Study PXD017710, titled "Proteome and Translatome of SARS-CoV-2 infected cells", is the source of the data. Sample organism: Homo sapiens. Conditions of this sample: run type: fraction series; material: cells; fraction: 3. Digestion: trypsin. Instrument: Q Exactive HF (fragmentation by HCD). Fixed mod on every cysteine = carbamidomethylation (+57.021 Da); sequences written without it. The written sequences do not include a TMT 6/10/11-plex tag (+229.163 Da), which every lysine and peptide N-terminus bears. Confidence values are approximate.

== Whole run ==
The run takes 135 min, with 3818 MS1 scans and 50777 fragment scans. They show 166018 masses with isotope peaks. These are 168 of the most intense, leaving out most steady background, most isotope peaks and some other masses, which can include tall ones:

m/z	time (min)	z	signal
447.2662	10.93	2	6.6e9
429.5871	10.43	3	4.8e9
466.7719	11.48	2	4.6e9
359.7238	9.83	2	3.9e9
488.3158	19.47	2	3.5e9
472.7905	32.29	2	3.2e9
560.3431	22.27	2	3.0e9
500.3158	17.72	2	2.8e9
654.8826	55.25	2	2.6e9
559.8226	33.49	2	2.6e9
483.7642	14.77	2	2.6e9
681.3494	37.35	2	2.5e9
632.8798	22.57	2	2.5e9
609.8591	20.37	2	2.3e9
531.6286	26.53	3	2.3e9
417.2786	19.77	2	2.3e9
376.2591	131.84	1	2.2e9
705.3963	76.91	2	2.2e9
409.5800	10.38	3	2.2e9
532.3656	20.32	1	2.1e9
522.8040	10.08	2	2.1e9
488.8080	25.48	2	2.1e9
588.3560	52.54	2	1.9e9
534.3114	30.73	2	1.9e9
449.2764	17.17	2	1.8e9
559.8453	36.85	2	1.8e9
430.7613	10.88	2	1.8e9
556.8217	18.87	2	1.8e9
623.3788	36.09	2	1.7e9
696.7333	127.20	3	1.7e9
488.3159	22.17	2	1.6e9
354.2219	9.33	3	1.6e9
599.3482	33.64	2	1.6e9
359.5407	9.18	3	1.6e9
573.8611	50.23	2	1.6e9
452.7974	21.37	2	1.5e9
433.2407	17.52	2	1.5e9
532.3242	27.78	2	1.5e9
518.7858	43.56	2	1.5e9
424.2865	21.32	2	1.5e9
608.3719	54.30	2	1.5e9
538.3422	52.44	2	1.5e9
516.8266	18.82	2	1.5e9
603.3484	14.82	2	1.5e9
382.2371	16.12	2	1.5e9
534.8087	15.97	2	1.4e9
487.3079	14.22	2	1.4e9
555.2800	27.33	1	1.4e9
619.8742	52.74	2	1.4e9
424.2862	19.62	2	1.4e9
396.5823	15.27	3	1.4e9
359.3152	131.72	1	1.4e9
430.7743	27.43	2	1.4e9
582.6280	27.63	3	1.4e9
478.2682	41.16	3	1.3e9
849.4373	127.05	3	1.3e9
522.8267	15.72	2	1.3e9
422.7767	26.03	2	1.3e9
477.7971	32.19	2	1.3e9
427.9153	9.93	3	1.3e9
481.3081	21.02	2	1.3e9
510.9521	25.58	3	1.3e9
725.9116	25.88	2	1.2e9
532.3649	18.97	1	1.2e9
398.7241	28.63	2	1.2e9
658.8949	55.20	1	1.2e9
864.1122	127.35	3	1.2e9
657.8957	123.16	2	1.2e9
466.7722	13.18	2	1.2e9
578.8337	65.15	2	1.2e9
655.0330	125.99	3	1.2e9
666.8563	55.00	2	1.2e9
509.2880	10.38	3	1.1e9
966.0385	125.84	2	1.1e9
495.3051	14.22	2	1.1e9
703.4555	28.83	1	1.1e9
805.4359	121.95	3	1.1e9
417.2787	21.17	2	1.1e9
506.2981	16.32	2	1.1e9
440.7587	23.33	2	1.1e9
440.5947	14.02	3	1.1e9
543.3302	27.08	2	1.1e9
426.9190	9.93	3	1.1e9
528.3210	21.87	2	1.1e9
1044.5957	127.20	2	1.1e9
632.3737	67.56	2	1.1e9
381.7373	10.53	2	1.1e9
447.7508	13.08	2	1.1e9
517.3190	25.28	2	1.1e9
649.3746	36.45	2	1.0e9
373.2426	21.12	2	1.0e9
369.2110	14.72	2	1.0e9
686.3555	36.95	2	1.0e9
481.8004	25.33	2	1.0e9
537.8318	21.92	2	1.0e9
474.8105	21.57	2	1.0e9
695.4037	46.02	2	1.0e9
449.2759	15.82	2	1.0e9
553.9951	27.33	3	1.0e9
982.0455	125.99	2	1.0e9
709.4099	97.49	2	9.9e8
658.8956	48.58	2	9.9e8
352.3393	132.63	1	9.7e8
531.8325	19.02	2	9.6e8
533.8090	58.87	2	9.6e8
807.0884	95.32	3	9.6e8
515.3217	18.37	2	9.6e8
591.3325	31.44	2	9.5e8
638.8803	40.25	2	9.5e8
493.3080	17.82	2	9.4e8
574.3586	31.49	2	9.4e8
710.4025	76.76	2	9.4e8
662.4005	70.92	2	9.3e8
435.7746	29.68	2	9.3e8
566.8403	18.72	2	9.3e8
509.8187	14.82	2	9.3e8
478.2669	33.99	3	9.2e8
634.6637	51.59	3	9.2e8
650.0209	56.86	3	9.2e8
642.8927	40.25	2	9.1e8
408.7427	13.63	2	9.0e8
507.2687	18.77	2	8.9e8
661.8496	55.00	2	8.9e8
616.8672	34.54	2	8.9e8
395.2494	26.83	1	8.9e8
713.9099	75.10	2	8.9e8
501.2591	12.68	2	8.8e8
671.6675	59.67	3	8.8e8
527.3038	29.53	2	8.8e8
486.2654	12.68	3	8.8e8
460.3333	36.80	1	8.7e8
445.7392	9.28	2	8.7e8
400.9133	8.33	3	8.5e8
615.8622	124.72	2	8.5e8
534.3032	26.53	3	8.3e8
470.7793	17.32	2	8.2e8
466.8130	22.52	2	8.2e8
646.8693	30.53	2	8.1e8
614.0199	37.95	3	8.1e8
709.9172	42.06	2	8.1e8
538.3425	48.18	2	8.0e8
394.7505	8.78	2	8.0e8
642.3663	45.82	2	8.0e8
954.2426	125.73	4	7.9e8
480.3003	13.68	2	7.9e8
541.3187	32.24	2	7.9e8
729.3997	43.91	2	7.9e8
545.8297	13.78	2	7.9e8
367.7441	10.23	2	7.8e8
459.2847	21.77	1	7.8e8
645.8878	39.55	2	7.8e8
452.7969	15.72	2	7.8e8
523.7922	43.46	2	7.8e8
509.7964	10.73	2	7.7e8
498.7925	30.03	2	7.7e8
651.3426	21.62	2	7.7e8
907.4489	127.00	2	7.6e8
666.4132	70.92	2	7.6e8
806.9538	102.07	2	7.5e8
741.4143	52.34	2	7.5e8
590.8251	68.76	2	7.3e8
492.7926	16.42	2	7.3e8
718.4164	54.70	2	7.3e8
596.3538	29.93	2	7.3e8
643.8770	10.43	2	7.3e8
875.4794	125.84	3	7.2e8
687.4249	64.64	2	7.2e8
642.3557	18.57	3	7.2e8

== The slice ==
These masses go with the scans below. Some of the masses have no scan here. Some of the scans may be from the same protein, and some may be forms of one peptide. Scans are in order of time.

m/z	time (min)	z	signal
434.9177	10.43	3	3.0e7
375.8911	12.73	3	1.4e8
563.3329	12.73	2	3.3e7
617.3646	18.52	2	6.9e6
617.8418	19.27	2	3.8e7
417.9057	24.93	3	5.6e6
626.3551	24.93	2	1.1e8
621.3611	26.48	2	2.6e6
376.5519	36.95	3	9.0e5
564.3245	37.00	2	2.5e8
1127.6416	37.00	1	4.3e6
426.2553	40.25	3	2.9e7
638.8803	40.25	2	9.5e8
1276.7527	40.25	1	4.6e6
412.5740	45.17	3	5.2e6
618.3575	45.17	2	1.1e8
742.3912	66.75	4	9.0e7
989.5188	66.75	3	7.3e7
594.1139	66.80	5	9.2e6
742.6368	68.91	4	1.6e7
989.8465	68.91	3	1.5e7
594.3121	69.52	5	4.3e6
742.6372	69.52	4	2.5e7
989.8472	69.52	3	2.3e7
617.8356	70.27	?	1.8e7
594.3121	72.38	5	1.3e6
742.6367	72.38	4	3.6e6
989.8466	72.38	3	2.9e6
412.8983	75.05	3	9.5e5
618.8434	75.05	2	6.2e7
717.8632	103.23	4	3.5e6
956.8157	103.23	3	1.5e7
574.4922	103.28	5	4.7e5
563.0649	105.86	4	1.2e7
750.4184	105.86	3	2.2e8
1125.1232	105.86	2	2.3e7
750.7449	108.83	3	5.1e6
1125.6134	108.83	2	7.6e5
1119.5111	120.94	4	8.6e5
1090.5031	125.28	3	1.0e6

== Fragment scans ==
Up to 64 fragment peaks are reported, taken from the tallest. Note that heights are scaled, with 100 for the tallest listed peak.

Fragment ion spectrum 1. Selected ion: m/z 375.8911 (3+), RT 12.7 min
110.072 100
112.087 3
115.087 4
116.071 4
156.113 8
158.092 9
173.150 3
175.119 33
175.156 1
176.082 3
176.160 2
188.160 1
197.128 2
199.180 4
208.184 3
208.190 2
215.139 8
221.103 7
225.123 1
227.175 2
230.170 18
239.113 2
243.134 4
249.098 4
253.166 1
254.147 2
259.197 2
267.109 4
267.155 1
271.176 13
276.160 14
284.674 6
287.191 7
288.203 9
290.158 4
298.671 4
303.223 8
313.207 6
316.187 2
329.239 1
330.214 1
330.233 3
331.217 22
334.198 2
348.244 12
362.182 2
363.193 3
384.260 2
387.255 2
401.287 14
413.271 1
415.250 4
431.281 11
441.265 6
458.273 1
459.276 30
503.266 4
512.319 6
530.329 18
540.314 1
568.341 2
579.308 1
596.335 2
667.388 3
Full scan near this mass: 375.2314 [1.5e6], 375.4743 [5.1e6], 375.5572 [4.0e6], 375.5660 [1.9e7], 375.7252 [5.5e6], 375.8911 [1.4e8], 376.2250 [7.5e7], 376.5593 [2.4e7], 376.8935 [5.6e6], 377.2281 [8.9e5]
Labelled peaks: 175.119 [y_1 +R], 288.203 [y_2 +L], 401.287 [y_3 +I], 530.329 [y_4 +E], 667.388 [y_5 +H], 334.198 [y_5²⁺], 331.217 [b_1 +T], 459.276 [b_2 +Q], 596.335 [b_3 +H], 298.671 [b_3²⁺], 363.193 [b_4²⁺ +E], 158.092 [y_1-NH3], 271.176 [y_2-NH3], 384.260 [y_3-NH3], 512.319 [y_4-H2O], 441.265 [b_2-H2O], 579.308 [b_3-NH3], 290.158 [b_3-NH3²⁺], 303.223 [a_1], 431.281 [a_2], 568.341 [a_3], 199.180 [int IL-CO], 215.139 [int EI-CO], 225.123 [int EI-H2O], 227.175 [int IL], 239.113 [int HE-CO], 243.134 [int EI], 249.098 [int HE-H2O], 267.109 [int HE], 110.072 [Imm-H], 112.087 [Imm-R-NH3], 230.170 [tag ion]
Rank 1: TQHEILR (high)
Source protein: Protein ERGIC-53 (LMAN1, P49257)

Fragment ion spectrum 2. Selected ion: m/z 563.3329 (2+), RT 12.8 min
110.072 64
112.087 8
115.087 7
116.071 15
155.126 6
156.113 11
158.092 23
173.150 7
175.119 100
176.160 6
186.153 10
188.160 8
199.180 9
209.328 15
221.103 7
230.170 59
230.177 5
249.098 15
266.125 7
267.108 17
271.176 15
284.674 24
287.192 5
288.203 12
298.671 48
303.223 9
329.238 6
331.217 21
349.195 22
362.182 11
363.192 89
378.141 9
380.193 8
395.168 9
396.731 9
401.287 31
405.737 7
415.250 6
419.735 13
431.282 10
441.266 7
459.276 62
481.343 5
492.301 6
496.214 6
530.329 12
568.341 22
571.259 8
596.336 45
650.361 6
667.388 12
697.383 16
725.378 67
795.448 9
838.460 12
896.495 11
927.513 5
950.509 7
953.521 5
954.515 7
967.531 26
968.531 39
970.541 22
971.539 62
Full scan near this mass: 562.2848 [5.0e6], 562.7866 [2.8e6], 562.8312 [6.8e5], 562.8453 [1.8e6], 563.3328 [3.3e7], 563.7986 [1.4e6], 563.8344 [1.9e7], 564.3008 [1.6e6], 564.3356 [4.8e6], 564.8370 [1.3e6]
Same neutral mass as scan 1, at another charge and at about the same time. Shared peaks include scan 1's b_2, b_3, b_4²⁺, y_1, y_2, y_3, y_4 and y_5.
Labelled peaks: 175.119 [y_1 +R], 288.203 [y_2 +L], 401.287 [y_3 +I], 530.329 [y_4 +E], 667.388 [y_5 +H], 795.448 [y_6 +Q], 331.217 [b_1 +T], 459.276 [b_2 +Q], 596.336 [b_3 +H], 725.378 [b_4 +E], 363.192 [b_4²⁺], 838.460 [b_5 +I], 419.735 [b_5²⁺], 158.092 [y_1-NH3], 271.176 [y_2-NH3], 650.361 [y_5-NH3], 441.266 [b_2-H2O], 303.223 [a_1], 431.282 [a_2], 568.341 [a_3], 697.383 [a_4], 249.098 [int HE-H2O], 266.125 [int QH], 267.108 [int HE], 362.182 [int HEI-H2O], 380.193 [int HEI], 395.168 [int QHE], 110.072 [Imm-H], 112.087 [Imm-R-NH3], 230.170 [tag ion]
Rank 1: TQHEILR (high)
Source protein: Protein ERGIC-53 (LMAN1, P49257)

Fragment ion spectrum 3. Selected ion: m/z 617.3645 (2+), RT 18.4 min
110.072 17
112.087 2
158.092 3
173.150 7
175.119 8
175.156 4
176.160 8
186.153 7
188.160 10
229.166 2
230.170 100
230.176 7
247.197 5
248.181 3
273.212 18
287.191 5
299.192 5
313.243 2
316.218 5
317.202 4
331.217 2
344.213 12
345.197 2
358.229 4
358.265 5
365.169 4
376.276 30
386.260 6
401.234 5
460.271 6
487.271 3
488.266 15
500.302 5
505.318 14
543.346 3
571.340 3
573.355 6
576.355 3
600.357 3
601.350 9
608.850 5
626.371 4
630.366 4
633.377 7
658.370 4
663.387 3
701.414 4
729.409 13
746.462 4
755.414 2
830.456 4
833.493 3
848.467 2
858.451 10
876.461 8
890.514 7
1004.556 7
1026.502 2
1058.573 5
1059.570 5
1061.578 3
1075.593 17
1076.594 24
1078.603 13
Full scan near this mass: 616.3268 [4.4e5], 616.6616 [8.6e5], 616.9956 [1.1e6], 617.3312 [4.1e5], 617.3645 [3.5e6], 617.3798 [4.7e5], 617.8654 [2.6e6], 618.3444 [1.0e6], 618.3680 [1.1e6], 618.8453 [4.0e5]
Labelled peaks: 376.276 [y_1 +K], 505.318 [y_2 +E], 633.377 [y_3 +Q], 746.462 [y_4 +L], 833.493 [y_5 +S], 890.514 [y_6 +G], 344.213 [b_1 +N], 401.234 [b_2 +G], 488.266 [b_3 +S], 601.350 [b_4 +L], 729.409 [b_5 +Q], 858.451 [b_6 +E], 358.265 [y_1-H2O], 316.218 [a_1], 460.271 [a_3], 573.355 [a_4], 701.414 [a_5], 830.456 [a_6], 608.850 [prec-NH3²⁺], 230.170 [tag ion]
Rank 1: NGSLQEK (high)
Source protein: Peroxisomal membrane protein 4 (PXMP4, Q9Y6I8)

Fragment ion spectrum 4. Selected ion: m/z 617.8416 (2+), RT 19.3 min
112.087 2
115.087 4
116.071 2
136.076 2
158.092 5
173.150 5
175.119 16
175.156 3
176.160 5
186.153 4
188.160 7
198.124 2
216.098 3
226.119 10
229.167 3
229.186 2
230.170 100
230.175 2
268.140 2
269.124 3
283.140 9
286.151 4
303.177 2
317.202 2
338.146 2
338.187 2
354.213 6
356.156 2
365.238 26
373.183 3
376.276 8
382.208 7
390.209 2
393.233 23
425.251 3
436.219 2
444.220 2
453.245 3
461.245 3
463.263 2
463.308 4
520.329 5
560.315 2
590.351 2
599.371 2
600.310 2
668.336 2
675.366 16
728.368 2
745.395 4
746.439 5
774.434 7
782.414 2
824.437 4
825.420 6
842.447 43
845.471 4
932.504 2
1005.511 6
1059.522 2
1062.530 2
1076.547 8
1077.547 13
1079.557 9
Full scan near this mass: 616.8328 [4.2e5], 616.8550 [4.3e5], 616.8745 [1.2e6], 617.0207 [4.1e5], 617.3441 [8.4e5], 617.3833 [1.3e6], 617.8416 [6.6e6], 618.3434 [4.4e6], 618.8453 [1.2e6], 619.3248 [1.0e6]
Labelled peaks: 175.119 [y_1 +R], 303.177 [y_2 +Q], 390.209 [y_3 +S], 461.245 [y_4 +A], 560.315 [y_5 +V], 745.395 [y_7 +QG], 842.447 [y_8 +P], 393.233 [b_1 +Y], 675.366 [b_4 +PQG], 774.434 [b_5 +V], 845.471 [b_6 +A], 932.504 [b_7 +S], 158.092 [y_1-NH3], 286.151 [y_2-NH3], 373.183 [y_3-NH3], 444.220 [y_4-NH3], 600.310 [y_6-NH3], 728.368 [y_7-NH3], 824.437 [y_8-H2O], 825.420 [y_8-NH3], 365.238 [a_1], 590.351 [a_3], 746.439 [a_5], 283.140 [int PQG], 382.208 [int PQGV], 453.245 [int PQGVA], 112.087 [Imm-R-NH3], 136.076 [Imm-Y], 230.170 [tag ion]
Rank 1: YPQGVASQR (high)
Source protein: Insulin-like growth factor 2 mRNA-binding protein 2 (IGF2BP2, Q9Y6M1)

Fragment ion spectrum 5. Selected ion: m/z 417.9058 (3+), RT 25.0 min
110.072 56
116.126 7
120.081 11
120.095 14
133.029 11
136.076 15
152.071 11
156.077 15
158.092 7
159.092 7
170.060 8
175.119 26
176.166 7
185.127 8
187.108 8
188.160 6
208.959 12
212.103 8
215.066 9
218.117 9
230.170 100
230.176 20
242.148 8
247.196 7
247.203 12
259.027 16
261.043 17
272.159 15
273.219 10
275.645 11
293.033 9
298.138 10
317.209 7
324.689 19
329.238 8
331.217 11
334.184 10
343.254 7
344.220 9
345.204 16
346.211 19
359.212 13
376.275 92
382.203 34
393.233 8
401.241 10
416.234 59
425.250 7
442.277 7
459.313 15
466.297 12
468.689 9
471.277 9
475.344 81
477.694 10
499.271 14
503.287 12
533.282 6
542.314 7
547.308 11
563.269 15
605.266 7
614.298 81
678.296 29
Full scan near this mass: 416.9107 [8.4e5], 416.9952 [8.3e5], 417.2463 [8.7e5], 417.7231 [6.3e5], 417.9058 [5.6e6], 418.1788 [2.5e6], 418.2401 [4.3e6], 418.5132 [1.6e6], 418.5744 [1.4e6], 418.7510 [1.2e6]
Labelled peaks: 376.275 [y_1 +K], 475.344 [y_2 +V], 359.212 [b_1 +E], 416.234 [b_2 +G], 563.269 [b_3 +M[+15.9949]], 678.296 [b_4 +D], 499.271 [b_3-CH4SO], 614.298 [b_4-CH4SO], 331.217 [a_1], 230.170 [tag ion]
Rank 1: EGM[+15.9949]DVVK (high)
Source protein: Peptidyl-prolyl cis-trans isomerase F, mitochondrial (PPIF, P30405)

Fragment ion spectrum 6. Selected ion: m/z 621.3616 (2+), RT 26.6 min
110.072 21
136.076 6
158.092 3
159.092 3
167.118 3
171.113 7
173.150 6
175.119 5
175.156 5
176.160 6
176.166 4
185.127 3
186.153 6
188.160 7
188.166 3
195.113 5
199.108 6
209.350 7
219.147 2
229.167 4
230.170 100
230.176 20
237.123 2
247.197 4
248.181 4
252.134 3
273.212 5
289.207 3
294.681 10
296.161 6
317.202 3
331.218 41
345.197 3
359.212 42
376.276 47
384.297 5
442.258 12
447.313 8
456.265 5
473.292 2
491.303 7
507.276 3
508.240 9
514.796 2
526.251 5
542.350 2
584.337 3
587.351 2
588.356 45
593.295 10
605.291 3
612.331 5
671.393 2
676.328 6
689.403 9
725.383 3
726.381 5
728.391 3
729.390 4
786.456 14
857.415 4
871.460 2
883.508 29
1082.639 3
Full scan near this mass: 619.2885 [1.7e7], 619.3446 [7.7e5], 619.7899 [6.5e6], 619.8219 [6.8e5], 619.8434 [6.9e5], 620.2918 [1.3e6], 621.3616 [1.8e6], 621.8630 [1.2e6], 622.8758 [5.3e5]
Labelled peaks: 376.276 [y_1 +K], 491.303 [y_2 +D], 588.356 [y_3 +P], 689.403 [y_4 +T], 786.456 [y_5 +P], 883.508 [y_6 +P], 442.258 [y_6²⁺], 359.212 [b_1 +E], 456.265 [b_2 +P], 473.292 [y_2-H2O], 671.393 [y_4-H2O], 331.218 [a_1], 167.118 [int PP-CO], 171.113 [int PT-CO], 195.113 [int PP], 199.108 [int PT], 296.161 [int PPT], 508.240 [int PPTPD], 230.170 [tag ion]
Rank 1: EPPTPDK (high)
Source protein: Protein ERGIC-53 (LMAN1, P49257)

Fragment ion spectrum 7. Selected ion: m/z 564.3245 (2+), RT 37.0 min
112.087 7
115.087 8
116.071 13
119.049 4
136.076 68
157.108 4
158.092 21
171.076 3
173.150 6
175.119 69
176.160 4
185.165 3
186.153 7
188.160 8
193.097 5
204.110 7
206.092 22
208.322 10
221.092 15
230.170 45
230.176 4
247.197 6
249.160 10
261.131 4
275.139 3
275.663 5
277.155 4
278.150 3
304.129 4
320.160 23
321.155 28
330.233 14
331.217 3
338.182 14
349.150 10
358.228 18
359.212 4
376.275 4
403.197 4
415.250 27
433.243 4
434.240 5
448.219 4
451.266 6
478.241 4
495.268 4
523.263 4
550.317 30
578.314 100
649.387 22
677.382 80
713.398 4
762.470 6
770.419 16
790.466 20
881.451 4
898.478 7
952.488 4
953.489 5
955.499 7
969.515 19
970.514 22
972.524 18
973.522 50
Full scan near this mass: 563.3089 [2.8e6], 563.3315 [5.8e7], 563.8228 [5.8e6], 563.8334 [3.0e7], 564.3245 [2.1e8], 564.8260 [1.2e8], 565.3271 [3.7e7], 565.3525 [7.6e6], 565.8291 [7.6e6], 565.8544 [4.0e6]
Labelled peaks: 175.119 [y_1 +R], 338.182 [y_2 +Y], 451.266 [y_3 +I], 713.398 [y_5 +YV], 770.419 [y_6 +G], 358.228 [b_1 +Q], 415.250 [b_2 +G], 578.314 [b_3 +Y], 677.382 [b_4 +V], 790.466 [b_5 +I], 157.108 [y_1-H2O], 158.092 [y_1-NH3], 321.155 [y_2-NH3], 434.240 [y_3-NH3], 330.233 [a_1], 550.317 [a_3], 649.387 [a_4], 762.470 [a_5], 193.097 [int GY-CO], 221.092 [int GY], 249.160 [int IY-CO], 277.155 [int IY], 320.160 [int GYV], 433.243 [int GYVI], 112.087 [Imm-R-NH3], 136.076 [Imm-Y], 230.170 [tag ion]
Rank 1: QGYVIYR (high)
Source protein: Large ribosomal subunit protein eL15 (RPL15, P61313)

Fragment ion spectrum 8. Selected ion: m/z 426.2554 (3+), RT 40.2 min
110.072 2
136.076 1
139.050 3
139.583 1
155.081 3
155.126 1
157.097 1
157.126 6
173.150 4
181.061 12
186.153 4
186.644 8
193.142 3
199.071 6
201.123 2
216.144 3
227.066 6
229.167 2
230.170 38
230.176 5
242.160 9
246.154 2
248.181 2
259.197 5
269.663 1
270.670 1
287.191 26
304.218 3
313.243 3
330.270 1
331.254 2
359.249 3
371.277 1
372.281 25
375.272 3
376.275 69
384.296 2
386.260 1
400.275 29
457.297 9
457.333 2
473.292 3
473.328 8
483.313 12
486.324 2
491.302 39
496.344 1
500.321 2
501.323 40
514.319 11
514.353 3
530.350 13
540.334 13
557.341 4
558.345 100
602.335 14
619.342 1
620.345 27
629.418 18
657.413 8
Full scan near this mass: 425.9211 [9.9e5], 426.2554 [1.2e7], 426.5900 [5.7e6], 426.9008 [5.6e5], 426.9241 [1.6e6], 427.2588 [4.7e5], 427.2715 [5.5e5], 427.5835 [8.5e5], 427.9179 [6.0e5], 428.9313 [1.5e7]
Labelled peaks: 376.275 [y_1 +K], 491.302 [y_2 +D], 246.154 [y_2²⁺], 620.345 [y_3 +E], 287.191 [b_1 +G], 400.275 [b_2 +I], 501.323 [b_3 +T], 558.345 [b_4 +G], 657.413 [b_5 +V], 359.249 [y_1-NH3], 473.292 [y_2-H2O], 602.335 [y_3-H2O], 483.313 [b_3-H2O], 540.334 [b_4-H2O], 259.197 [a_1], 372.281 [a_2], 473.328 [a_3], 530.350 [a_4], 629.418 [a_5], 157.097 [int GV], 230.170 [tag ion]
Rank 1: GITGVEDK (high)
Source protein: Transketolase (TKT, P29401)

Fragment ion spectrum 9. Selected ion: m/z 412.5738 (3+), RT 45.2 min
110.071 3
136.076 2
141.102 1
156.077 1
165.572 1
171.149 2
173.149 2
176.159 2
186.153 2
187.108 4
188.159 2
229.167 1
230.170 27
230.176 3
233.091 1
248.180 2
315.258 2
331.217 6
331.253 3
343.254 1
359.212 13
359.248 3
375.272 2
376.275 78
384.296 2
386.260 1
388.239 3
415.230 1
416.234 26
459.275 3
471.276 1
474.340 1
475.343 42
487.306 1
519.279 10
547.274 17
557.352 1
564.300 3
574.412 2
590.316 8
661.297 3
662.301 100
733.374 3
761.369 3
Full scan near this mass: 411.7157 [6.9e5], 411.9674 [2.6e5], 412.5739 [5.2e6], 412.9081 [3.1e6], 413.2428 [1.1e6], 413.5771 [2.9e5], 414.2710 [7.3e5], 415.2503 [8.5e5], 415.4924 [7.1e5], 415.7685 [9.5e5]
Compared with scan 5, this peptide measures about 16.00 Da lighter. The peaks in common include scan 5's b_1, b_2, y_1 and y_2. Moved by the same mass: that scan's b_3 to 547.274, b_4 to 662.301.
Labelled peaks: 376.275 [y_1 +K], 475.343 [y_2 +V], 574.412 [y_3 +V], 359.212 [b_1 +E], 416.234 [b_2 +G], 547.274 [b_3 +M], 662.301 [b_4 +D], 761.369 [b_5 +V], 359.248 [y_1-NH3], 331.217 [a_1], 388.239 [a_2], 519.279 [a_3], 733.374 [a_5], 230.170 [tag ion]
Rank 1: EGMDVVK (high)
Source protein: Peptidyl-prolyl cis-trans isomerase F, mitochondrial (PPIF, P30405)

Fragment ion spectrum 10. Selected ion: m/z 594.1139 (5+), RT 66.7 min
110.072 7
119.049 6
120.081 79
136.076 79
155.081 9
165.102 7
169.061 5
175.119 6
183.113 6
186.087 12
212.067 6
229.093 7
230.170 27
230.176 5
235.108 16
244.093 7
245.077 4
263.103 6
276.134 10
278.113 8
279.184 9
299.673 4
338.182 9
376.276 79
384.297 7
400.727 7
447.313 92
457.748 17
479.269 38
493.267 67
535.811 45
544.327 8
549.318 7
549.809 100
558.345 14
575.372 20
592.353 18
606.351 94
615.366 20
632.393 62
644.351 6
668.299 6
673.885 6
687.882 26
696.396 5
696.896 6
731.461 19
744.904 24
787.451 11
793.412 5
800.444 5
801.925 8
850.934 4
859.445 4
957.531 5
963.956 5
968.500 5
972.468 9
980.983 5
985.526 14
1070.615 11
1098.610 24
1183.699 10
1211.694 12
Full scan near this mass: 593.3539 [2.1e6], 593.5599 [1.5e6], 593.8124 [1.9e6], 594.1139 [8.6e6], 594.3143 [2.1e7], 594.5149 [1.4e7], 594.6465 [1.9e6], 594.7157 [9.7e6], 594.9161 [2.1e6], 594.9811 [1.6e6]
Labelled peaks: 376.276 [y_1 +K], 447.313 [y_2 +A], 575.372 [y_3 +Q], 632.393 [y_4 +G], 731.461 [y_5 +V], 800.444 [b_5], 400.727 [b_5²⁺], 457.748 [b_6²⁺ +N], 985.526 [b_7 +A], 493.267 [b_7²⁺], 1098.610 [b_8 +I], 549.809 [b_8²⁺], 1211.694 [b_9 +I], 606.351 [b_9²⁺], 687.882 [b_10²⁺ +Y], 744.904 [b_11²⁺ +N], 801.925 [b_12²⁺ +N], 980.983 [b_15²⁺ +NED], 558.345 [y_3-NH3], 615.366 [y_4-NH3], 968.500 [b_7-NH3], 793.412 [b_12-NH3²⁺], 972.468 [b_15-NH3²⁺], 957.531 [a_7], 1070.615 [a_8], 1183.699 [a_9], 186.087 [int NA], 229.093 [int NN], 235.108 [int DF-CO], 244.093 [int EN], 245.077 [int ED], 263.103 [int DF], 276.134 [int FQ], 278.113 [int YN], 120.081 [Imm-F], 136.076 [Imm-Y], 230.170 [tag ion]
Rank 1: TSRPENAIIYNNNEDFQVGQAK (high)
Source protein: Transketolase (TKT, P29401)

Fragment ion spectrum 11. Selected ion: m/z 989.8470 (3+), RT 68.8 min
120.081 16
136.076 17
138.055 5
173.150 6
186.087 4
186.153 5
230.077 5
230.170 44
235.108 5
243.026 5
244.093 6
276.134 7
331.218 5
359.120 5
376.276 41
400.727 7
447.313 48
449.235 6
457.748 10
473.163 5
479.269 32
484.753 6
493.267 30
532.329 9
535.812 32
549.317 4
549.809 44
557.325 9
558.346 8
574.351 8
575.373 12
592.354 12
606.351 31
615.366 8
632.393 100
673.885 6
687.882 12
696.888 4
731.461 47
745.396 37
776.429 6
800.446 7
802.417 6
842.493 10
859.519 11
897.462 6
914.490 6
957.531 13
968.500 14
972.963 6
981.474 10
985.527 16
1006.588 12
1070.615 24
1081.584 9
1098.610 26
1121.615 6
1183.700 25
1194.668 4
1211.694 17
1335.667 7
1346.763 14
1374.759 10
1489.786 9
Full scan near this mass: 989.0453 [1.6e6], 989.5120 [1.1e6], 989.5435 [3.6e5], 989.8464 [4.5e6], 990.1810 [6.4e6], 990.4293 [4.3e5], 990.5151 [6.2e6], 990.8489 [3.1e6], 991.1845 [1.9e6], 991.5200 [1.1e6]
Relative to scan 10, the neutral mass is about 0.99 Da heavier. Recurring here: scan 10's b_9, b_9²⁺, b_10²⁺, y_1, y_2, y_3, y_4 and y_5. Moved by the same mass, divided by the ion's charge: scan 10's b_11²⁺ to 745.396, b_12²⁺ to 802.417, b_15²⁺ to 981.474.
Labelled peaks: 376.276 [y_1 +K], 447.313 [y_2 +A], 575.373 [y_3 +Q], 632.393 [y_4 +G], 731.461 [y_5 +V], 859.519 [y_6 +Q], 1006.588 [y_7 +F], 1121.615 [y_8 +D], 331.218 [b_1 +T], 574.351 [b_3 +SR], 800.446 [b_5 +PE], 400.727 [b_5²⁺], 914.490 [b_6 +N], 457.748 [b_6²⁺], 985.527 [b_7 +A], 493.267 [b_7²⁺], 1098.610 [b_8 +I], 549.809 [b_8²⁺], 1211.694 [b_9 +I], 606.351 [b_9²⁺], 1374.759 [b_10 +Y], 687.882 [b_10²⁺], 1489.786 [b_11 +N[+0.9840]], 745.396 [b_11²⁺], 802.417 [b_12²⁺ +N], 981.474 [b_15²⁺ +NED], 558.346 [y_3-NH3], 615.366 [y_4-NH3], 842.493 [y_6-NH3], 557.325 [b_3-NH3], 897.462 [b_6-NH3], 449.235 [b_6-NH3²⁺], 968.500 [b_7-NH3], 484.753 [b_7-NH3²⁺], 1081.584 [b_8-NH3], 1194.668 [b_9-NH3], 972.963 [b_15-NH3²⁺], 957.531 [a_7], 1070.615 [a_8], 1183.700 [a_9], 1346.763 [a_10], 186.087 [int NA], 230.077 [int N[+0.9840]N], 244.093 [int EN], 276.134 [int FQ], 359.120 [int NED], 473.163 [int N[+0.9840]NNE], 120.081 [Imm-F], 136.076 [Imm-Y], 230.170 [tag ion]
Rank 1: TSRPENAIIYN[+0.9840]NNEDFQVGQAK (high)
Source protein: Transketolase (TKT, P29401)

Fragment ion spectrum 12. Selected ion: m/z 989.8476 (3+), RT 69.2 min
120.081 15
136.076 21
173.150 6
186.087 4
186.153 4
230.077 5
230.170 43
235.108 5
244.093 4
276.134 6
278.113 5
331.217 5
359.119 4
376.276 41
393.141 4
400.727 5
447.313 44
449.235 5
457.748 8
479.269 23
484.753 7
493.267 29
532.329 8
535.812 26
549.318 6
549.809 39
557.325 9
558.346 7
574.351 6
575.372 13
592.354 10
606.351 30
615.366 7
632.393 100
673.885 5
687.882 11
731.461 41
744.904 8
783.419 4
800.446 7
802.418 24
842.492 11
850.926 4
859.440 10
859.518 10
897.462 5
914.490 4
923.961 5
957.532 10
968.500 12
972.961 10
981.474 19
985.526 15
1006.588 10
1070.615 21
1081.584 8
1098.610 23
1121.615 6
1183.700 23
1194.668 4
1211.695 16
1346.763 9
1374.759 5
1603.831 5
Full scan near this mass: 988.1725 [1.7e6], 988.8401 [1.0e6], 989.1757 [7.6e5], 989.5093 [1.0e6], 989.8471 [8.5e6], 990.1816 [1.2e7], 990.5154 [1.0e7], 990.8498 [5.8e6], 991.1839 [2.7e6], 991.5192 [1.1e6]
The same precursor as scan 11 and at about the same time. A modification may sit on another residue here, which would move the fragments between the two sites. Recurring here: that scan's y_1, y_2, y_3, y_4, y_5, y_6, y_7 and y_8.
Labelled peaks: 376.276 [y_1 +K], 447.313 [y_2 +A], 575.372 [y_3 +Q], 632.393 [y_4 +G], 731.461 [y_5 +V], 859.518 [y_6 +Q], 1006.588 [y_7 +F], 1121.615 [y_8 +D], 331.217 [b_1 +T], 574.351 [b_3 +SR], 800.446 [b_5 +PE], 400.727 [b_5²⁺], 914.490 [b_6 +N], 457.748 [b_6²⁺], 985.526 [b_7 +A], 493.267 [b_7²⁺], 1098.610 [b_8 +I], 549.809 [b_8²⁺], 1211.695 [b_9 +I], 606.351 [b_9²⁺], 1374.759 [b_10 +Y], 687.882 [b_10²⁺], 744.904 [b_11²⁺ +N], 1603.831 [b_12 +N[+0.9840]], 802.418 [b_12²⁺], 859.440 [b_13²⁺ +N], 923.961 [b_14²⁺ +E], 981.474 [b_15²⁺ +D], 558.346 [y_3-NH3], 615.366 [y_4-NH3], 842.492 [y_6-NH3], 557.325 [b_3-NH3], 783.419 [b_5-NH3], 897.462 [b_6-NH3], 449.235 [b_6-NH3²⁺], 968.500 [b_7-NH3], 484.753 [b_7-NH3²⁺], 1081.584 [b_8-NH3], 1194.668 [b_9-NH3], 850.926 [b_13-NH3²⁺], 972.961 [b_15-NH3²⁺], 957.532 [a_7], 1070.615 [a_8], 1183.700 [a_9], 1346.763 [a_10], 186.087 [int NA], 230.077 [int NN[+0.9840]], 244.093 [int EN], 276.134 [int FQ], 278.113 [int YN], 359.119 [int N[+0.9840]NE], 393.141 [int YNN[+0.9840]], 120.081 [Imm-F], 136.076 [Imm-Y], 230.170 [tag ion]
Rank 1: TSRPENAIIYNN[+0.9840]NEDFQVGQAK (fairly high)
Source protein: Transketolase (TKT, P29401)

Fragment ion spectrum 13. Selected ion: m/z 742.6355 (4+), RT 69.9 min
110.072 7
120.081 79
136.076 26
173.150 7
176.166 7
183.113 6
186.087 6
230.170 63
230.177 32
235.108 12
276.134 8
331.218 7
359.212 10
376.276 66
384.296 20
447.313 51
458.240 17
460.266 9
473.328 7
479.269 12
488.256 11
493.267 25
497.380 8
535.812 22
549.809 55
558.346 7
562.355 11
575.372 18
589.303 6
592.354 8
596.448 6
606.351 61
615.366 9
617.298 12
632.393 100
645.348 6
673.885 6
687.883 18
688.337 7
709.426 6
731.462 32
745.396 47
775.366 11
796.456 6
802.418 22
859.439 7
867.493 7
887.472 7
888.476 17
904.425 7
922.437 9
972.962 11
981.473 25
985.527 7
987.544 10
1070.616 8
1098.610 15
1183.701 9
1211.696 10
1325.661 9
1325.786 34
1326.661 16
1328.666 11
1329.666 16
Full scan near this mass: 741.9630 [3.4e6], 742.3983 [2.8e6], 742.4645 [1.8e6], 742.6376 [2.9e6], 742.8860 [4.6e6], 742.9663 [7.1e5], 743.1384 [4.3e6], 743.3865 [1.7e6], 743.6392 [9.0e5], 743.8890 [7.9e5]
The same neutral mass as scan 11, at another charge. The peaks in common include scan 11's b_11²⁺, b_12²⁺, b_15²⁺, y_1, y_2, y_3, y_4 and y_5.
Labelled peaks: 376.276 [y_1 +K], 447.313 [y_2 +A], 575.372 [y_3 +Q], 632.393 [y_4 +G], 731.462 [y_5 +V], 331.218 [b_1 +T], 985.527 [b_7], 493.267 [b_7²⁺], 1098.610 [b_8 +I], 549.809 [b_8²⁺], 1211.696 [b_9 +I], 606.351 [b_9²⁺], 687.883 [b_10²⁺ +Y], 745.396 [b_11²⁺ +N[+0.9840]], 802.418 [b_12²⁺ +N], 859.439 [b_13²⁺ +N], 981.473 [b_15²⁺ +ED], 558.346 [y_3-NH3], 615.366 [y_4-NH3], 972.962 [b_15-NH3²⁺], 1070.616 [a_8], 1183.701 [a_9], 186.087 [int NA], 276.134 [int FQ], 120.081 [Imm-F], 136.076 [Imm-Y], 230.170 [tag ion]
Rank 1: TSRPENAIIYN[+0.9840]NNEDFQVGQAK (fairly high); alternatively TSRPENAIIYNN[+0.9840]NEDFQVGQAK (very low)
Positional isomers that this scan does not fully resolve.
Source protein: Transketolase (TKT, P29401)

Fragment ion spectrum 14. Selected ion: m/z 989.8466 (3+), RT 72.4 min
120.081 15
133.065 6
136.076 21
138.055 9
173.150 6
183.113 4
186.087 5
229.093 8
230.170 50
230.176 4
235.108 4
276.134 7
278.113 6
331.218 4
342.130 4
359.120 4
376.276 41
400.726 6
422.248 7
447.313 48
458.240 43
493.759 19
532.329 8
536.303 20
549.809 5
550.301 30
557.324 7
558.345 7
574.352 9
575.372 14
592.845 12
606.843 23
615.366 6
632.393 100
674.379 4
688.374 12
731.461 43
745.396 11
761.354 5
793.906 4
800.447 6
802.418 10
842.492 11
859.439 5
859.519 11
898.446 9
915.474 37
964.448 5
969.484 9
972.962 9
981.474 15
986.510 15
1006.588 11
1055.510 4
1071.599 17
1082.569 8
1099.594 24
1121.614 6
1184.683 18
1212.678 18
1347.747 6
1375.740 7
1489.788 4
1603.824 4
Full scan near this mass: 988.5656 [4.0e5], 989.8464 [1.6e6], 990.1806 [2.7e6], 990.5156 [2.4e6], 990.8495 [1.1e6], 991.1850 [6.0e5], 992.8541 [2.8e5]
The same precursor as scan 11, but 4 min later. A modification may sit on another residue here, which would move the fragments between the two sites. The peaks in common include scan 11's y_1, y_2, y_3, y_4, y_5, y_6, y_7 and y_8.
Labelled peaks: 376.276 [y_1 +K], 447.313 [y_2 +A], 575.372 [y_3 +Q], 632.393 [y_4 +G], 731.461 [y_5 +V], 859.519 [y_6 +Q], 1006.588 [y_7 +F], 1121.614 [y_8 +D], 331.218 [b_1 +T], 574.352 [b_3 +SR], 800.447 [b_5 +PE], 400.726 [b_5²⁺], 915.474 [b_6 +N[+0.9840]], 458.240 [b_6²⁺], 986.510 [b_7 +A], 493.759 [b_7²⁺], 1099.594 [b_8 +I], 550.301 [b_8²⁺], 1212.678 [b_9 +I], 606.843 [b_9²⁺], 1375.740 [b_10 +Y], 688.374 [b_10²⁺], 1489.788 [b_11 +N], 745.396 [b_11²⁺], 1603.824 [b_12 +N], 802.418 [b_12²⁺], 859.439 [b_13²⁺ +N], 981.474 [b_15²⁺ +ED], 558.345 [y_3-NH3], 615.366 [y_4-NH3], 842.492 [y_6-NH3], 557.324 [b_3-NH3], 898.446 [b_6-NH3], 969.484 [b_7-NH3], 1082.569 [b_8-NH3], 793.906 [b_12-NH3²⁺], 972.962 [b_15-NH3²⁺], 1071.599 [a_8], 1184.683 [a_9], 1347.747 [a_10], 186.087 [int GQ], 229.093 [int NN], 276.134 [int FQ], 278.113 [int YN], 342.130 [int PEN[+0.9840]], 359.120 [int NED], 120.081 [Imm-F], 136.076 [Imm-Y], 230.170 [tag ion]
Rank 1: TSRPEN[+0.9840]AIIYNNNEDFQVGQAK (high)
Source protein: Transketolase (TKT, P29401)

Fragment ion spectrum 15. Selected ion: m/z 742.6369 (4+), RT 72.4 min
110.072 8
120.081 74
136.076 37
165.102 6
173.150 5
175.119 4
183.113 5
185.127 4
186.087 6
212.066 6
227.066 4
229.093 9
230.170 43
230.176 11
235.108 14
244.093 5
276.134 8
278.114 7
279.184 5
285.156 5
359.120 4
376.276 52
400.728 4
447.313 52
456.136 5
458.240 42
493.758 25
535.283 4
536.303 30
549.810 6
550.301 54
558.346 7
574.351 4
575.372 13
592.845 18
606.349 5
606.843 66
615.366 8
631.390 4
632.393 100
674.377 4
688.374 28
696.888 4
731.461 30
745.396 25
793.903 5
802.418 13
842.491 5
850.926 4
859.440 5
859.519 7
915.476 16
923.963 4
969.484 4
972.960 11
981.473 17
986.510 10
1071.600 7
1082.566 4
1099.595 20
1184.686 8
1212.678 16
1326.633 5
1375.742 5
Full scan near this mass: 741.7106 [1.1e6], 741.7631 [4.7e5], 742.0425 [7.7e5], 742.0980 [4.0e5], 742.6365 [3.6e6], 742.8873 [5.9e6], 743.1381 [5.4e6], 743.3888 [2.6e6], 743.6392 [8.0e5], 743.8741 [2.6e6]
Same neutral mass as scan 14, in a different charge state and at about the same time. Recurring here: that scan's b_13²⁺, b_15²⁺, y_1, y_2, y_3, y_4, y_5 and y_6.
Labelled peaks: 376.276 [y_1 +K], 447.313 [y_2 +A], 575.372 [y_3 +Q], 632.393 [y_4 +G], 731.461 [y_5 +V], 859.519 [y_6 +Q], 574.351 [b_3 +TSR], 400.728 [b_5²⁺ +PE], 915.476 [b_6 +N[+0.9840]], 458.240 [b_6²⁺], 986.510 [b_7 +A], 493.758 [b_7²⁺], 1099.595 [b_8 +I], 550.301 [b_8²⁺], 1212.678 [b_9 +I], 606.843 [b_9²⁺], 1375.742 [b_10 +Y], 688.374 [b_10²⁺], 745.396 [b_11²⁺ +N], 802.418 [b_12²⁺ +N], 859.440 [b_13²⁺ +N], 923.963 [b_14²⁺ +E], 981.473 [b_15²⁺ +D], 558.346 [y_3-NH3], 615.366 [y_4-NH3], 842.491 [y_6-NH3], 969.484 [b_7-NH3], 1082.566 [b_8-NH3], 793.903 [b_12-NH3²⁺], 850.926 [b_13-NH3²⁺], 972.960 [b_15-NH3²⁺], 1071.600 [a_8], 1184.686 [a_9], 185.127 [int AI], 186.087 [int GQ], 229.093 [int NN], 244.093 [int NE], 276.134 [int FQ], 278.114 [int YN], 285.156 [int QVG], 359.120 [int NED], 120.081 [Imm-F], 136.076 [Imm-Y], 230.170 [tag ion]
Rank 1: TSRPEN[+0.9840]AIIYNNNEDFQVGQAK (high)
Source protein: Transketolase (TKT, P29401)

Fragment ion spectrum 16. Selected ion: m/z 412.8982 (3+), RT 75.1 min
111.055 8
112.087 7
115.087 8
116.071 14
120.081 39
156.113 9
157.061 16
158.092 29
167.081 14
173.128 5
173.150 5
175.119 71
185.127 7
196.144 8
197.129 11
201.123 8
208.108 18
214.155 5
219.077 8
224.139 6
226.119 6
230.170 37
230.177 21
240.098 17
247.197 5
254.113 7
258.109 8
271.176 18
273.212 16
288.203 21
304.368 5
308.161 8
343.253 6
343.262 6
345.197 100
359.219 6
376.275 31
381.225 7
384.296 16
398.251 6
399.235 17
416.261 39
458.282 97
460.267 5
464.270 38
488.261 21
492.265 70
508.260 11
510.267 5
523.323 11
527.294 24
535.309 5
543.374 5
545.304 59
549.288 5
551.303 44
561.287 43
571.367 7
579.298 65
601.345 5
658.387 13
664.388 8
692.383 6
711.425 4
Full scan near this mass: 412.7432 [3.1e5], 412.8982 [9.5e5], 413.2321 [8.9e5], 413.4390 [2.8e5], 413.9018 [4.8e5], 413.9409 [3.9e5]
Labelled peaks: 175.119 [y_1 +R], 288.203 [y_2 +L], 416.261 [y_3 +Q], 545.304 [y_4 +E], 658.387 [y_5 +L], 345.197 [b_1 +D], 492.265 [b_2 +F], 579.298 [b_3 +S], 692.383 [b_4 +L], 158.092 [y_1-NH3], 271.176 [y_2-NH3], 398.251 [y_3-H2O], 399.235 [y_3-NH3], 527.294 [y_4-H2O], 561.287 [b_3-H2O], 464.270 [a_2], 551.303 [a_3], 664.388 [a_4], 173.128 [int SL-CO], 201.123 [int SL], 240.098 [int EQ-H2O], 258.109 [int EQ], 112.087 [Imm-R-NH3], 120.081 [Imm-F], 230.170 [tag ion]
Rank 1: DFSLEQLR (high)
Source protein: Membrane-associated progesterone receptor component 2 (PGRMC2, O15173)

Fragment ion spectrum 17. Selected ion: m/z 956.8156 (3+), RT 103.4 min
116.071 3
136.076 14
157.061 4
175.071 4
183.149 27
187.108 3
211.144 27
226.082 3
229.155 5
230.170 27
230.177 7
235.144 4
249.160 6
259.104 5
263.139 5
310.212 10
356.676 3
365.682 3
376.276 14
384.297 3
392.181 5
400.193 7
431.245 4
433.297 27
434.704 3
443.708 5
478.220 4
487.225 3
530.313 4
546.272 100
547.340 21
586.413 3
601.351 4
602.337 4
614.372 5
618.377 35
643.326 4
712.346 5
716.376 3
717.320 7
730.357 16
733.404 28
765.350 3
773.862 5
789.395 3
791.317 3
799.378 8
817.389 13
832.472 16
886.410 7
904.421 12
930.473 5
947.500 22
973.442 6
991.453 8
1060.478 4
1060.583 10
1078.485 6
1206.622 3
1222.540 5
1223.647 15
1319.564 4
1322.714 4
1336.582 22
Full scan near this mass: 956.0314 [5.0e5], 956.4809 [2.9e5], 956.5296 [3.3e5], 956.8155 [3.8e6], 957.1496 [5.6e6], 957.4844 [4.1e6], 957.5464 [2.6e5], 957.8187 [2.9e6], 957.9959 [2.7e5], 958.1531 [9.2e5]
Labelled peaks: 376.276 [y_1 +K], 433.297 [y_2 +G], 547.340 [y_3 +N], 618.377 [y_4 +A], 733.404 [y_5 +D], 832.472 [y_6 +V], 947.500 [y_7 +D], 1060.583 [y_8 +L], 1223.647 [y_9 +Y], 1322.714 [y_10 +V], 431.245 [b_3 +GSG], 546.272 [b_4 +D], 643.326 [b_5 +P], 730.357 [b_6 +S], 817.389 [b_7 +S], 904.421 [b_8 +S], 991.453 [b_9 +S], 1078.485 [b_10 +S], 1222.540 [b_12 +SG], 1336.582 [b_13 +N], 530.313 [y_3-NH3], 601.351 [y_4-NH3], 716.376 [y_5-NH3], 930.473 [y_7-NH3], 1206.622 [y_9-NH3], 712.346 [b_6-H2O], 799.378 [b_7-H2O], 886.410 [b_8-H2O], 973.442 [b_9-H2O], 1060.478 [b_10-H2O], 1319.564 [b_13-NH3], 789.395 [a_7], 157.061 [int SS-H2O], 175.071 [int SS], 183.149 [int PL-CO], 211.144 [int PL], 235.144 [int VY-CO], 259.104 [int SGN], 263.139 [int VY], 310.212 [int PLV], 392.181 [int YLD], 136.076 [Imm-Y], 230.170 [tag ion]
Rank 1: GSGDPSSSSSSGNPLVYLDVDANGK (high)
Source protein: Peptidyl-prolyl cis-trans isomerase F, mitochondrial (PPIF, P30405)

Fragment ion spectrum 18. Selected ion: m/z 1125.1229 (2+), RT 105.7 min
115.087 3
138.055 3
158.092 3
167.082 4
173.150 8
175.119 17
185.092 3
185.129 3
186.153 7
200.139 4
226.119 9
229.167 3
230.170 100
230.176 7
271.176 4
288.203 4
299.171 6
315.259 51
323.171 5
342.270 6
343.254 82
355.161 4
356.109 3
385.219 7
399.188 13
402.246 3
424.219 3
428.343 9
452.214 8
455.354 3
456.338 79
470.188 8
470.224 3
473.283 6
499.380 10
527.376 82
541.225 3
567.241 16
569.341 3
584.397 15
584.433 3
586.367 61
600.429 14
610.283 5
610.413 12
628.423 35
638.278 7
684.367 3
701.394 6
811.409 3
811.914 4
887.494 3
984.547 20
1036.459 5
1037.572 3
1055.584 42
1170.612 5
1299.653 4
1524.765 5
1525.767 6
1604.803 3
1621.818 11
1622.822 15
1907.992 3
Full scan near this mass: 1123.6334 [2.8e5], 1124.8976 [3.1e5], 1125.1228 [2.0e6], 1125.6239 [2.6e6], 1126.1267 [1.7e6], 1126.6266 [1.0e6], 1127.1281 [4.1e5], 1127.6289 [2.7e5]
Labelled peaks: 175.119 [y_1 +R], 288.203 [y_2 +I], 402.246 [y_3 +N], 473.283 [y_4 +A], 586.367 [y_5 +I], 701.394 [y_6 +D], 887.494 [y_8 +SV], 984.547 [y_9 +P], 1055.584 [y_10 +A], 1170.612 [y_11 +D], 1299.653 [y_12 +E], 1524.765 [y_14 +PQ], 1621.818 [y_15 +P], 811.409 [y_15²⁺], 343.254 [b_1 +I], 456.338 [b_2 +L], 527.376 [b_3 +A], 628.423 [b_4 +T], 158.092 [y_1-NH3], 271.176 [y_2-NH3], 385.219 [y_3-NH3], 569.341 [y_5-NH3], 684.367 [y_6-NH3], 1037.572 [y_10-H2O], 1604.803 [y_15-NH3], 610.413 [b_4-H2O], 315.259 [a_1], 428.343 [a_2], 499.380 [a_3], 600.429 [a_4], 167.082 [int PS-H2O], 185.092 [int PS], 185.129 [int LA], 226.119 [int PQ], 299.171 [int IAN], 323.171 [int PPQ], 355.161 [int PQE], 399.188 [int PSVD], 424.219 [int TPPQ], 452.214 [int PPQE], 470.188 [int PQED], 541.225 [int PQEDA], 567.241 [int PPQED], 638.278 [int PPQEDA], 230.170 [tag ion], 811.914 [y_15²⁺ 13C], 1525.767 [y_14 13C], 1622.822 [y_15 13C]
Rank 1: ILATPPQEDAPSVDIANIR (high)
Source protein: Transketolase (TKT, P29401)

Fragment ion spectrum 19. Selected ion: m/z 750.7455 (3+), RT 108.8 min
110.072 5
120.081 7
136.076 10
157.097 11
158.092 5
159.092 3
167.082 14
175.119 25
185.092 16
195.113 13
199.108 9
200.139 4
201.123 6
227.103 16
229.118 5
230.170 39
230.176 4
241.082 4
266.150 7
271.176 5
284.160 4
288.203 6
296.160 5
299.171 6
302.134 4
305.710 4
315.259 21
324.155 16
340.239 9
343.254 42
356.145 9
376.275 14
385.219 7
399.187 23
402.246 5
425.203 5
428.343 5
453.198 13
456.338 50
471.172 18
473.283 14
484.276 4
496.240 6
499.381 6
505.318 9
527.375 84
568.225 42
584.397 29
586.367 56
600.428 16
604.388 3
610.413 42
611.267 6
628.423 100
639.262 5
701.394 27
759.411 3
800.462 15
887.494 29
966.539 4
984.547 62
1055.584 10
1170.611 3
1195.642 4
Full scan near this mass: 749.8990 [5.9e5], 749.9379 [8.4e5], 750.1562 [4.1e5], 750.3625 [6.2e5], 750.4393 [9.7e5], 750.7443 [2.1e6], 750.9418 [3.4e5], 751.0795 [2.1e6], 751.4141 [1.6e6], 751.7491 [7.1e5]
Compared with scan 18, the neutral mass is about 0.98 Da heavier. Shared peaks include scan 18's y_3, y_4, y_5, y_6, y_8, y_9, y_10 and y_11.
Labelled peaks: 175.119 [y_1 +R], 288.203 [y_2 +I], 402.246 [y_3 +N], 473.283 [y_4 +A], 586.367 [y_5 +I], 701.394 [y_6 +D], 800.462 [y_7 +V], 887.494 [y_8 +S], 984.547 [y_9 +P], 1055.584 [y_10 +A], 1170.611 [y_11 +D], 343.254 [b_1 +I], 456.338 [b_2 +L], 527.375 [b_3 +A], 628.423 [b_4 +T], 1195.642 [b_9], 158.092 [y_1-NH3], 271.176 [y_2-NH3], 385.219 [y_3-NH3], 966.539 [y_9-H2O], 610.413 [b_4-H2O], 315.259 [a_1], 428.343 [a_2], 499.381 [a_3], 600.428 [a_4], 157.097 [int PS-CO], 167.082 [int PS-H2O], 185.092 [int PS], 195.113 [int PP], 199.108 [int TP], 201.123 [int DI-CO], 227.103 [int PQ[+0.9840]], 229.118 [int DI], 266.150 [int PSV-H2O], 284.160 [int PSV], 296.160 [int TPP], 299.171 [int IAN], 302.134 [int SVD], 324.155 [int PPQ[+0.9840]], 356.145 [int PQ[+0.9840]E], 399.187 [int PSVD], 425.203 [int TPPQ[+0.9840]], 453.198 [int PPQ[+0.9840]E], 471.172 [int PQ[+0.9840]ED], 568.225 [int PPQ[+0.9840]ED], 639.262 [int PPQ[+0.9840]EDA], 230.170 [tag ion]
Rank 1: ILATPPQ[+0.9840]EDAPSVDIANIR (fairly high)
Source protein: Transketolase (TKT, P29401)

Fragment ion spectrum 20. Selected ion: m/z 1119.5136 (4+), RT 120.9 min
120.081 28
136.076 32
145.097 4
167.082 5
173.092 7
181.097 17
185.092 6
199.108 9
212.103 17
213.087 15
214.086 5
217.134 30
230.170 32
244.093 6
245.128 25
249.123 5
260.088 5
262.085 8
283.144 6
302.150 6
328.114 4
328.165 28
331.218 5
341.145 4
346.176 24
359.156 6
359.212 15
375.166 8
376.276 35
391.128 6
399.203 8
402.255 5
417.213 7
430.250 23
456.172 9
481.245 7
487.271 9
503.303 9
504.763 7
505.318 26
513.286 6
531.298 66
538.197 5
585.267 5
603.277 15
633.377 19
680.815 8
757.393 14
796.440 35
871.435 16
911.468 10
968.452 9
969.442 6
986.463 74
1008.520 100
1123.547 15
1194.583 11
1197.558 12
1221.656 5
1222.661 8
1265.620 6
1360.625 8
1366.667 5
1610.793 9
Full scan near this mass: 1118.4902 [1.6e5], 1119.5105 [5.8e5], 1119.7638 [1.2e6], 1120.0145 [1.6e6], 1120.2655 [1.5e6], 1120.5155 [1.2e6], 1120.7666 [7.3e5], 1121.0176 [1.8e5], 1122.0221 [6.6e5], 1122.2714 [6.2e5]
Labelled peaks: 376.276 [y_1 +K], 505.318 [y_2 +E], 633.377 [y_3 +Q], 796.440 [y_4 +Y], 911.468 [y_5 +D], 1008.520 [y_6 +P], 504.763 [y_6²⁺], 1123.547 [y_7 +D], 1194.583 [y_8 +A], 1265.620 [y_9 +A], 1366.667 [y_10 +T], 1610.793 [y_12 +PF], 359.212 [b_1 +E], 430.250 [b_2 +A], 531.298 [b_3 +T], 757.393 [b_5 +PE], 871.435 [b_6 +N], 986.463 [b_7 +D], 1197.558 [b_9 +PN], 1360.625 [b_10 +Y], 513.286 [b_3-H2O], 968.452 [b_7-H2O], 969.442 [b_7-NH3], 331.218 [a_1], 402.255 [a_2], 503.303 [a_3], 145.097 [int AT-CO], 173.092 [int AT], 181.097 [int TP-H2O], 185.092 [int DP-CO], 199.108 [int TP], 212.103 [int PN], 213.087 [int DP], 217.134 [int PF-CO], 244.093 [int EN], 245.128 [int PF], 249.123 [int TF], 260.088 [int SDG], 262.085 [int M[+15.9949]N], 328.114 [int DPD], 328.165 [int PTF-H2O], 341.145 [int PEN], 346.176 [int PTF], 359.156 [int SDGV], 375.166 [int PNY], 391.128 [int M[+15.9949]NE], 417.213 [int PFTA], 456.172 [int PEND], 538.197 [int FM[+15.9949]NE], 603.277 [int PFTAAD], 120.081 [Imm-F], 136.076 [Imm-Y], 230.170 [tag ion]
Rank 1: EATPENDPNYFM[+15.9949]NEPTFYTSDGVPFTAADPDYQEK (high)
Source protein: Polyadenylate-binding protein-interacting protein 1 (PAIP1, Q9H074)

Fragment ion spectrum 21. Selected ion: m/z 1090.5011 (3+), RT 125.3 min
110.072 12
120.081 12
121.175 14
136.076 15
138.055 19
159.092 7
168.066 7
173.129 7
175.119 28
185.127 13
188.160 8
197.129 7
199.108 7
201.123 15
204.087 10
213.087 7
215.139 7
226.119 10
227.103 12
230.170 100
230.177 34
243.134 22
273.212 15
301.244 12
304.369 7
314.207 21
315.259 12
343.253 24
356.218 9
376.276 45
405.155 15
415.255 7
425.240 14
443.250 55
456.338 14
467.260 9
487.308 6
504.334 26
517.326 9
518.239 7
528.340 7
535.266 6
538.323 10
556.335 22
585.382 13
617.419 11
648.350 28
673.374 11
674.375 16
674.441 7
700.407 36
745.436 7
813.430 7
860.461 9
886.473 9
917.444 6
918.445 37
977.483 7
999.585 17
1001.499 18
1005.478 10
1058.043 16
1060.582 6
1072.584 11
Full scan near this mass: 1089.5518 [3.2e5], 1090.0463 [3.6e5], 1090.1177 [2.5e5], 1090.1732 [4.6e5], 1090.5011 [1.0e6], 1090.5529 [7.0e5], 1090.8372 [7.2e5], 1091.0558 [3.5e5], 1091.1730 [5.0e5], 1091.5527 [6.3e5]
Labelled peaks: -
Rank 1: unknown

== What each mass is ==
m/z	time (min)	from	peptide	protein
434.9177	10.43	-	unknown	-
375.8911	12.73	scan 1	TQHEILR	LMAN1
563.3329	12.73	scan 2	TQHEILR	LMAN1
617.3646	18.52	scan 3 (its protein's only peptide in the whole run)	NGSLQEK	PXMP4 (rests on one peptide)
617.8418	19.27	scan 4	YPQGVASQR	IGF2BP2
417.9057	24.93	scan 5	EGM[+15.9949]DVVK	PPIF
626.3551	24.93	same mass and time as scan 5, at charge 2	EGM[+15.9949]DVVK	PPIF
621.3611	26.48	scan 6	EPPTPDK	LMAN1
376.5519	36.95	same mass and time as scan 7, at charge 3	QGYVIYR	RPL15
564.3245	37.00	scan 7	QGYVIYR	RPL15
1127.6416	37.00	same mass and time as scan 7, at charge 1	QGYVIYR	RPL15
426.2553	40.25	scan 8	GITGVEDK	TKT
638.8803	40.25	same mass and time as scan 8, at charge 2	GITGVEDK	TKT
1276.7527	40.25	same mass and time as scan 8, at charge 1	GITGVEDK	TKT
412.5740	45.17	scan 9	EGMDVVK	PPIF
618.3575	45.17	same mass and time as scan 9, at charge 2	EGMDVVK	PPIF
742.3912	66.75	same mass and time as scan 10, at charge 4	TSRPENAIIYNNNEDFQVGQAK	TKT
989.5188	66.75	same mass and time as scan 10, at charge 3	TSRPENAIIYNNNEDFQVGQAK	TKT
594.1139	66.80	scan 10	TSRPENAIIYNNNEDFQVGQAK	TKT
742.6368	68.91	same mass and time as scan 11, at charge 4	TSRPENAIIYN[+0.9840]NNEDFQVGQAK	TKT
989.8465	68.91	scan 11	TSRPENAIIYN[+0.9840]NNEDFQVGQAK	TKT
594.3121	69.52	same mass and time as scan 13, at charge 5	TSRPENAIIYN[+0.9840]NNEDFQVGQAK (site uncertain)	TKT
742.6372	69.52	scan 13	TSRPENAIIYN[+0.9840]NNEDFQVGQAK (site uncertain)	TKT
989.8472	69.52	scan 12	TSRPENAIIYNN[+0.9840]NEDFQVGQAK	TKT
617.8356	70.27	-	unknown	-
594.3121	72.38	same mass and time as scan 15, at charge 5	TSRPEN[+0.9840]AIIYNNNEDFQVGQAK	TKT
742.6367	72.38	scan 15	TSRPEN[+0.9840]AIIYNNNEDFQVGQAK	TKT
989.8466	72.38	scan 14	TSRPEN[+0.9840]AIIYNNNEDFQVGQAK	TKT
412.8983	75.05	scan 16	DFSLEQLR	PGRMC2
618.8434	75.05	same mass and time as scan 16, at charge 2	DFSLEQLR	PGRMC2
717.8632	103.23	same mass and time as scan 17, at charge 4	GSGDPSSSSSSGNPLVYLDVDANGK	PPIF
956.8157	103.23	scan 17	GSGDPSSSSSSGNPLVYLDVDANGK	PPIF
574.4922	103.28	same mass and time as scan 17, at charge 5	GSGDPSSSSSSGNPLVYLDVDANGK	PPIF
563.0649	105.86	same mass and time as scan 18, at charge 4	ILATPPQEDAPSVDIANIR	TKT
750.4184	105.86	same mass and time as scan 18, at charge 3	ILATPPQEDAPSVDIANIR	TKT
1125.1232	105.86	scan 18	ILATPPQEDAPSVDIANIR	TKT
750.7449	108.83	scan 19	ILATPPQ[+0.9840]EDAPSVDIANIR	TKT
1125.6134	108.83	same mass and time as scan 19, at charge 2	ILATPPQ[+0.9840]EDAPSVDIANIR	TKT
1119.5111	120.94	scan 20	EATPENDPNYFM[+15.9949]NEPTFYTSDGVPFTAADPDYQEK	PAIP1
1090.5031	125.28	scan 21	unknown	-

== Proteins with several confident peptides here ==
- Scans 1, 2 and 6: 2 peptides of Protein ERGIC-53 (LMAN1, P49257). These scans cover residues 273-279 and 395-401 of its 510 residues.
- Scans 5, 9 and 17: 2 peptides of Peptidyl-prolyl cis-trans isomerase F, mitochondrial (PPIF, P30405). These scans cover residues 33-57 and 176-182 of its 207 residues.
- Scans 8, 10, 11, 12, 13, 14, 15, 18 and 19: 3 peptides of Transketolase (TKT, P29401). These scans cover residues 247-254, 284-302 and 472-493 of its 623 residues.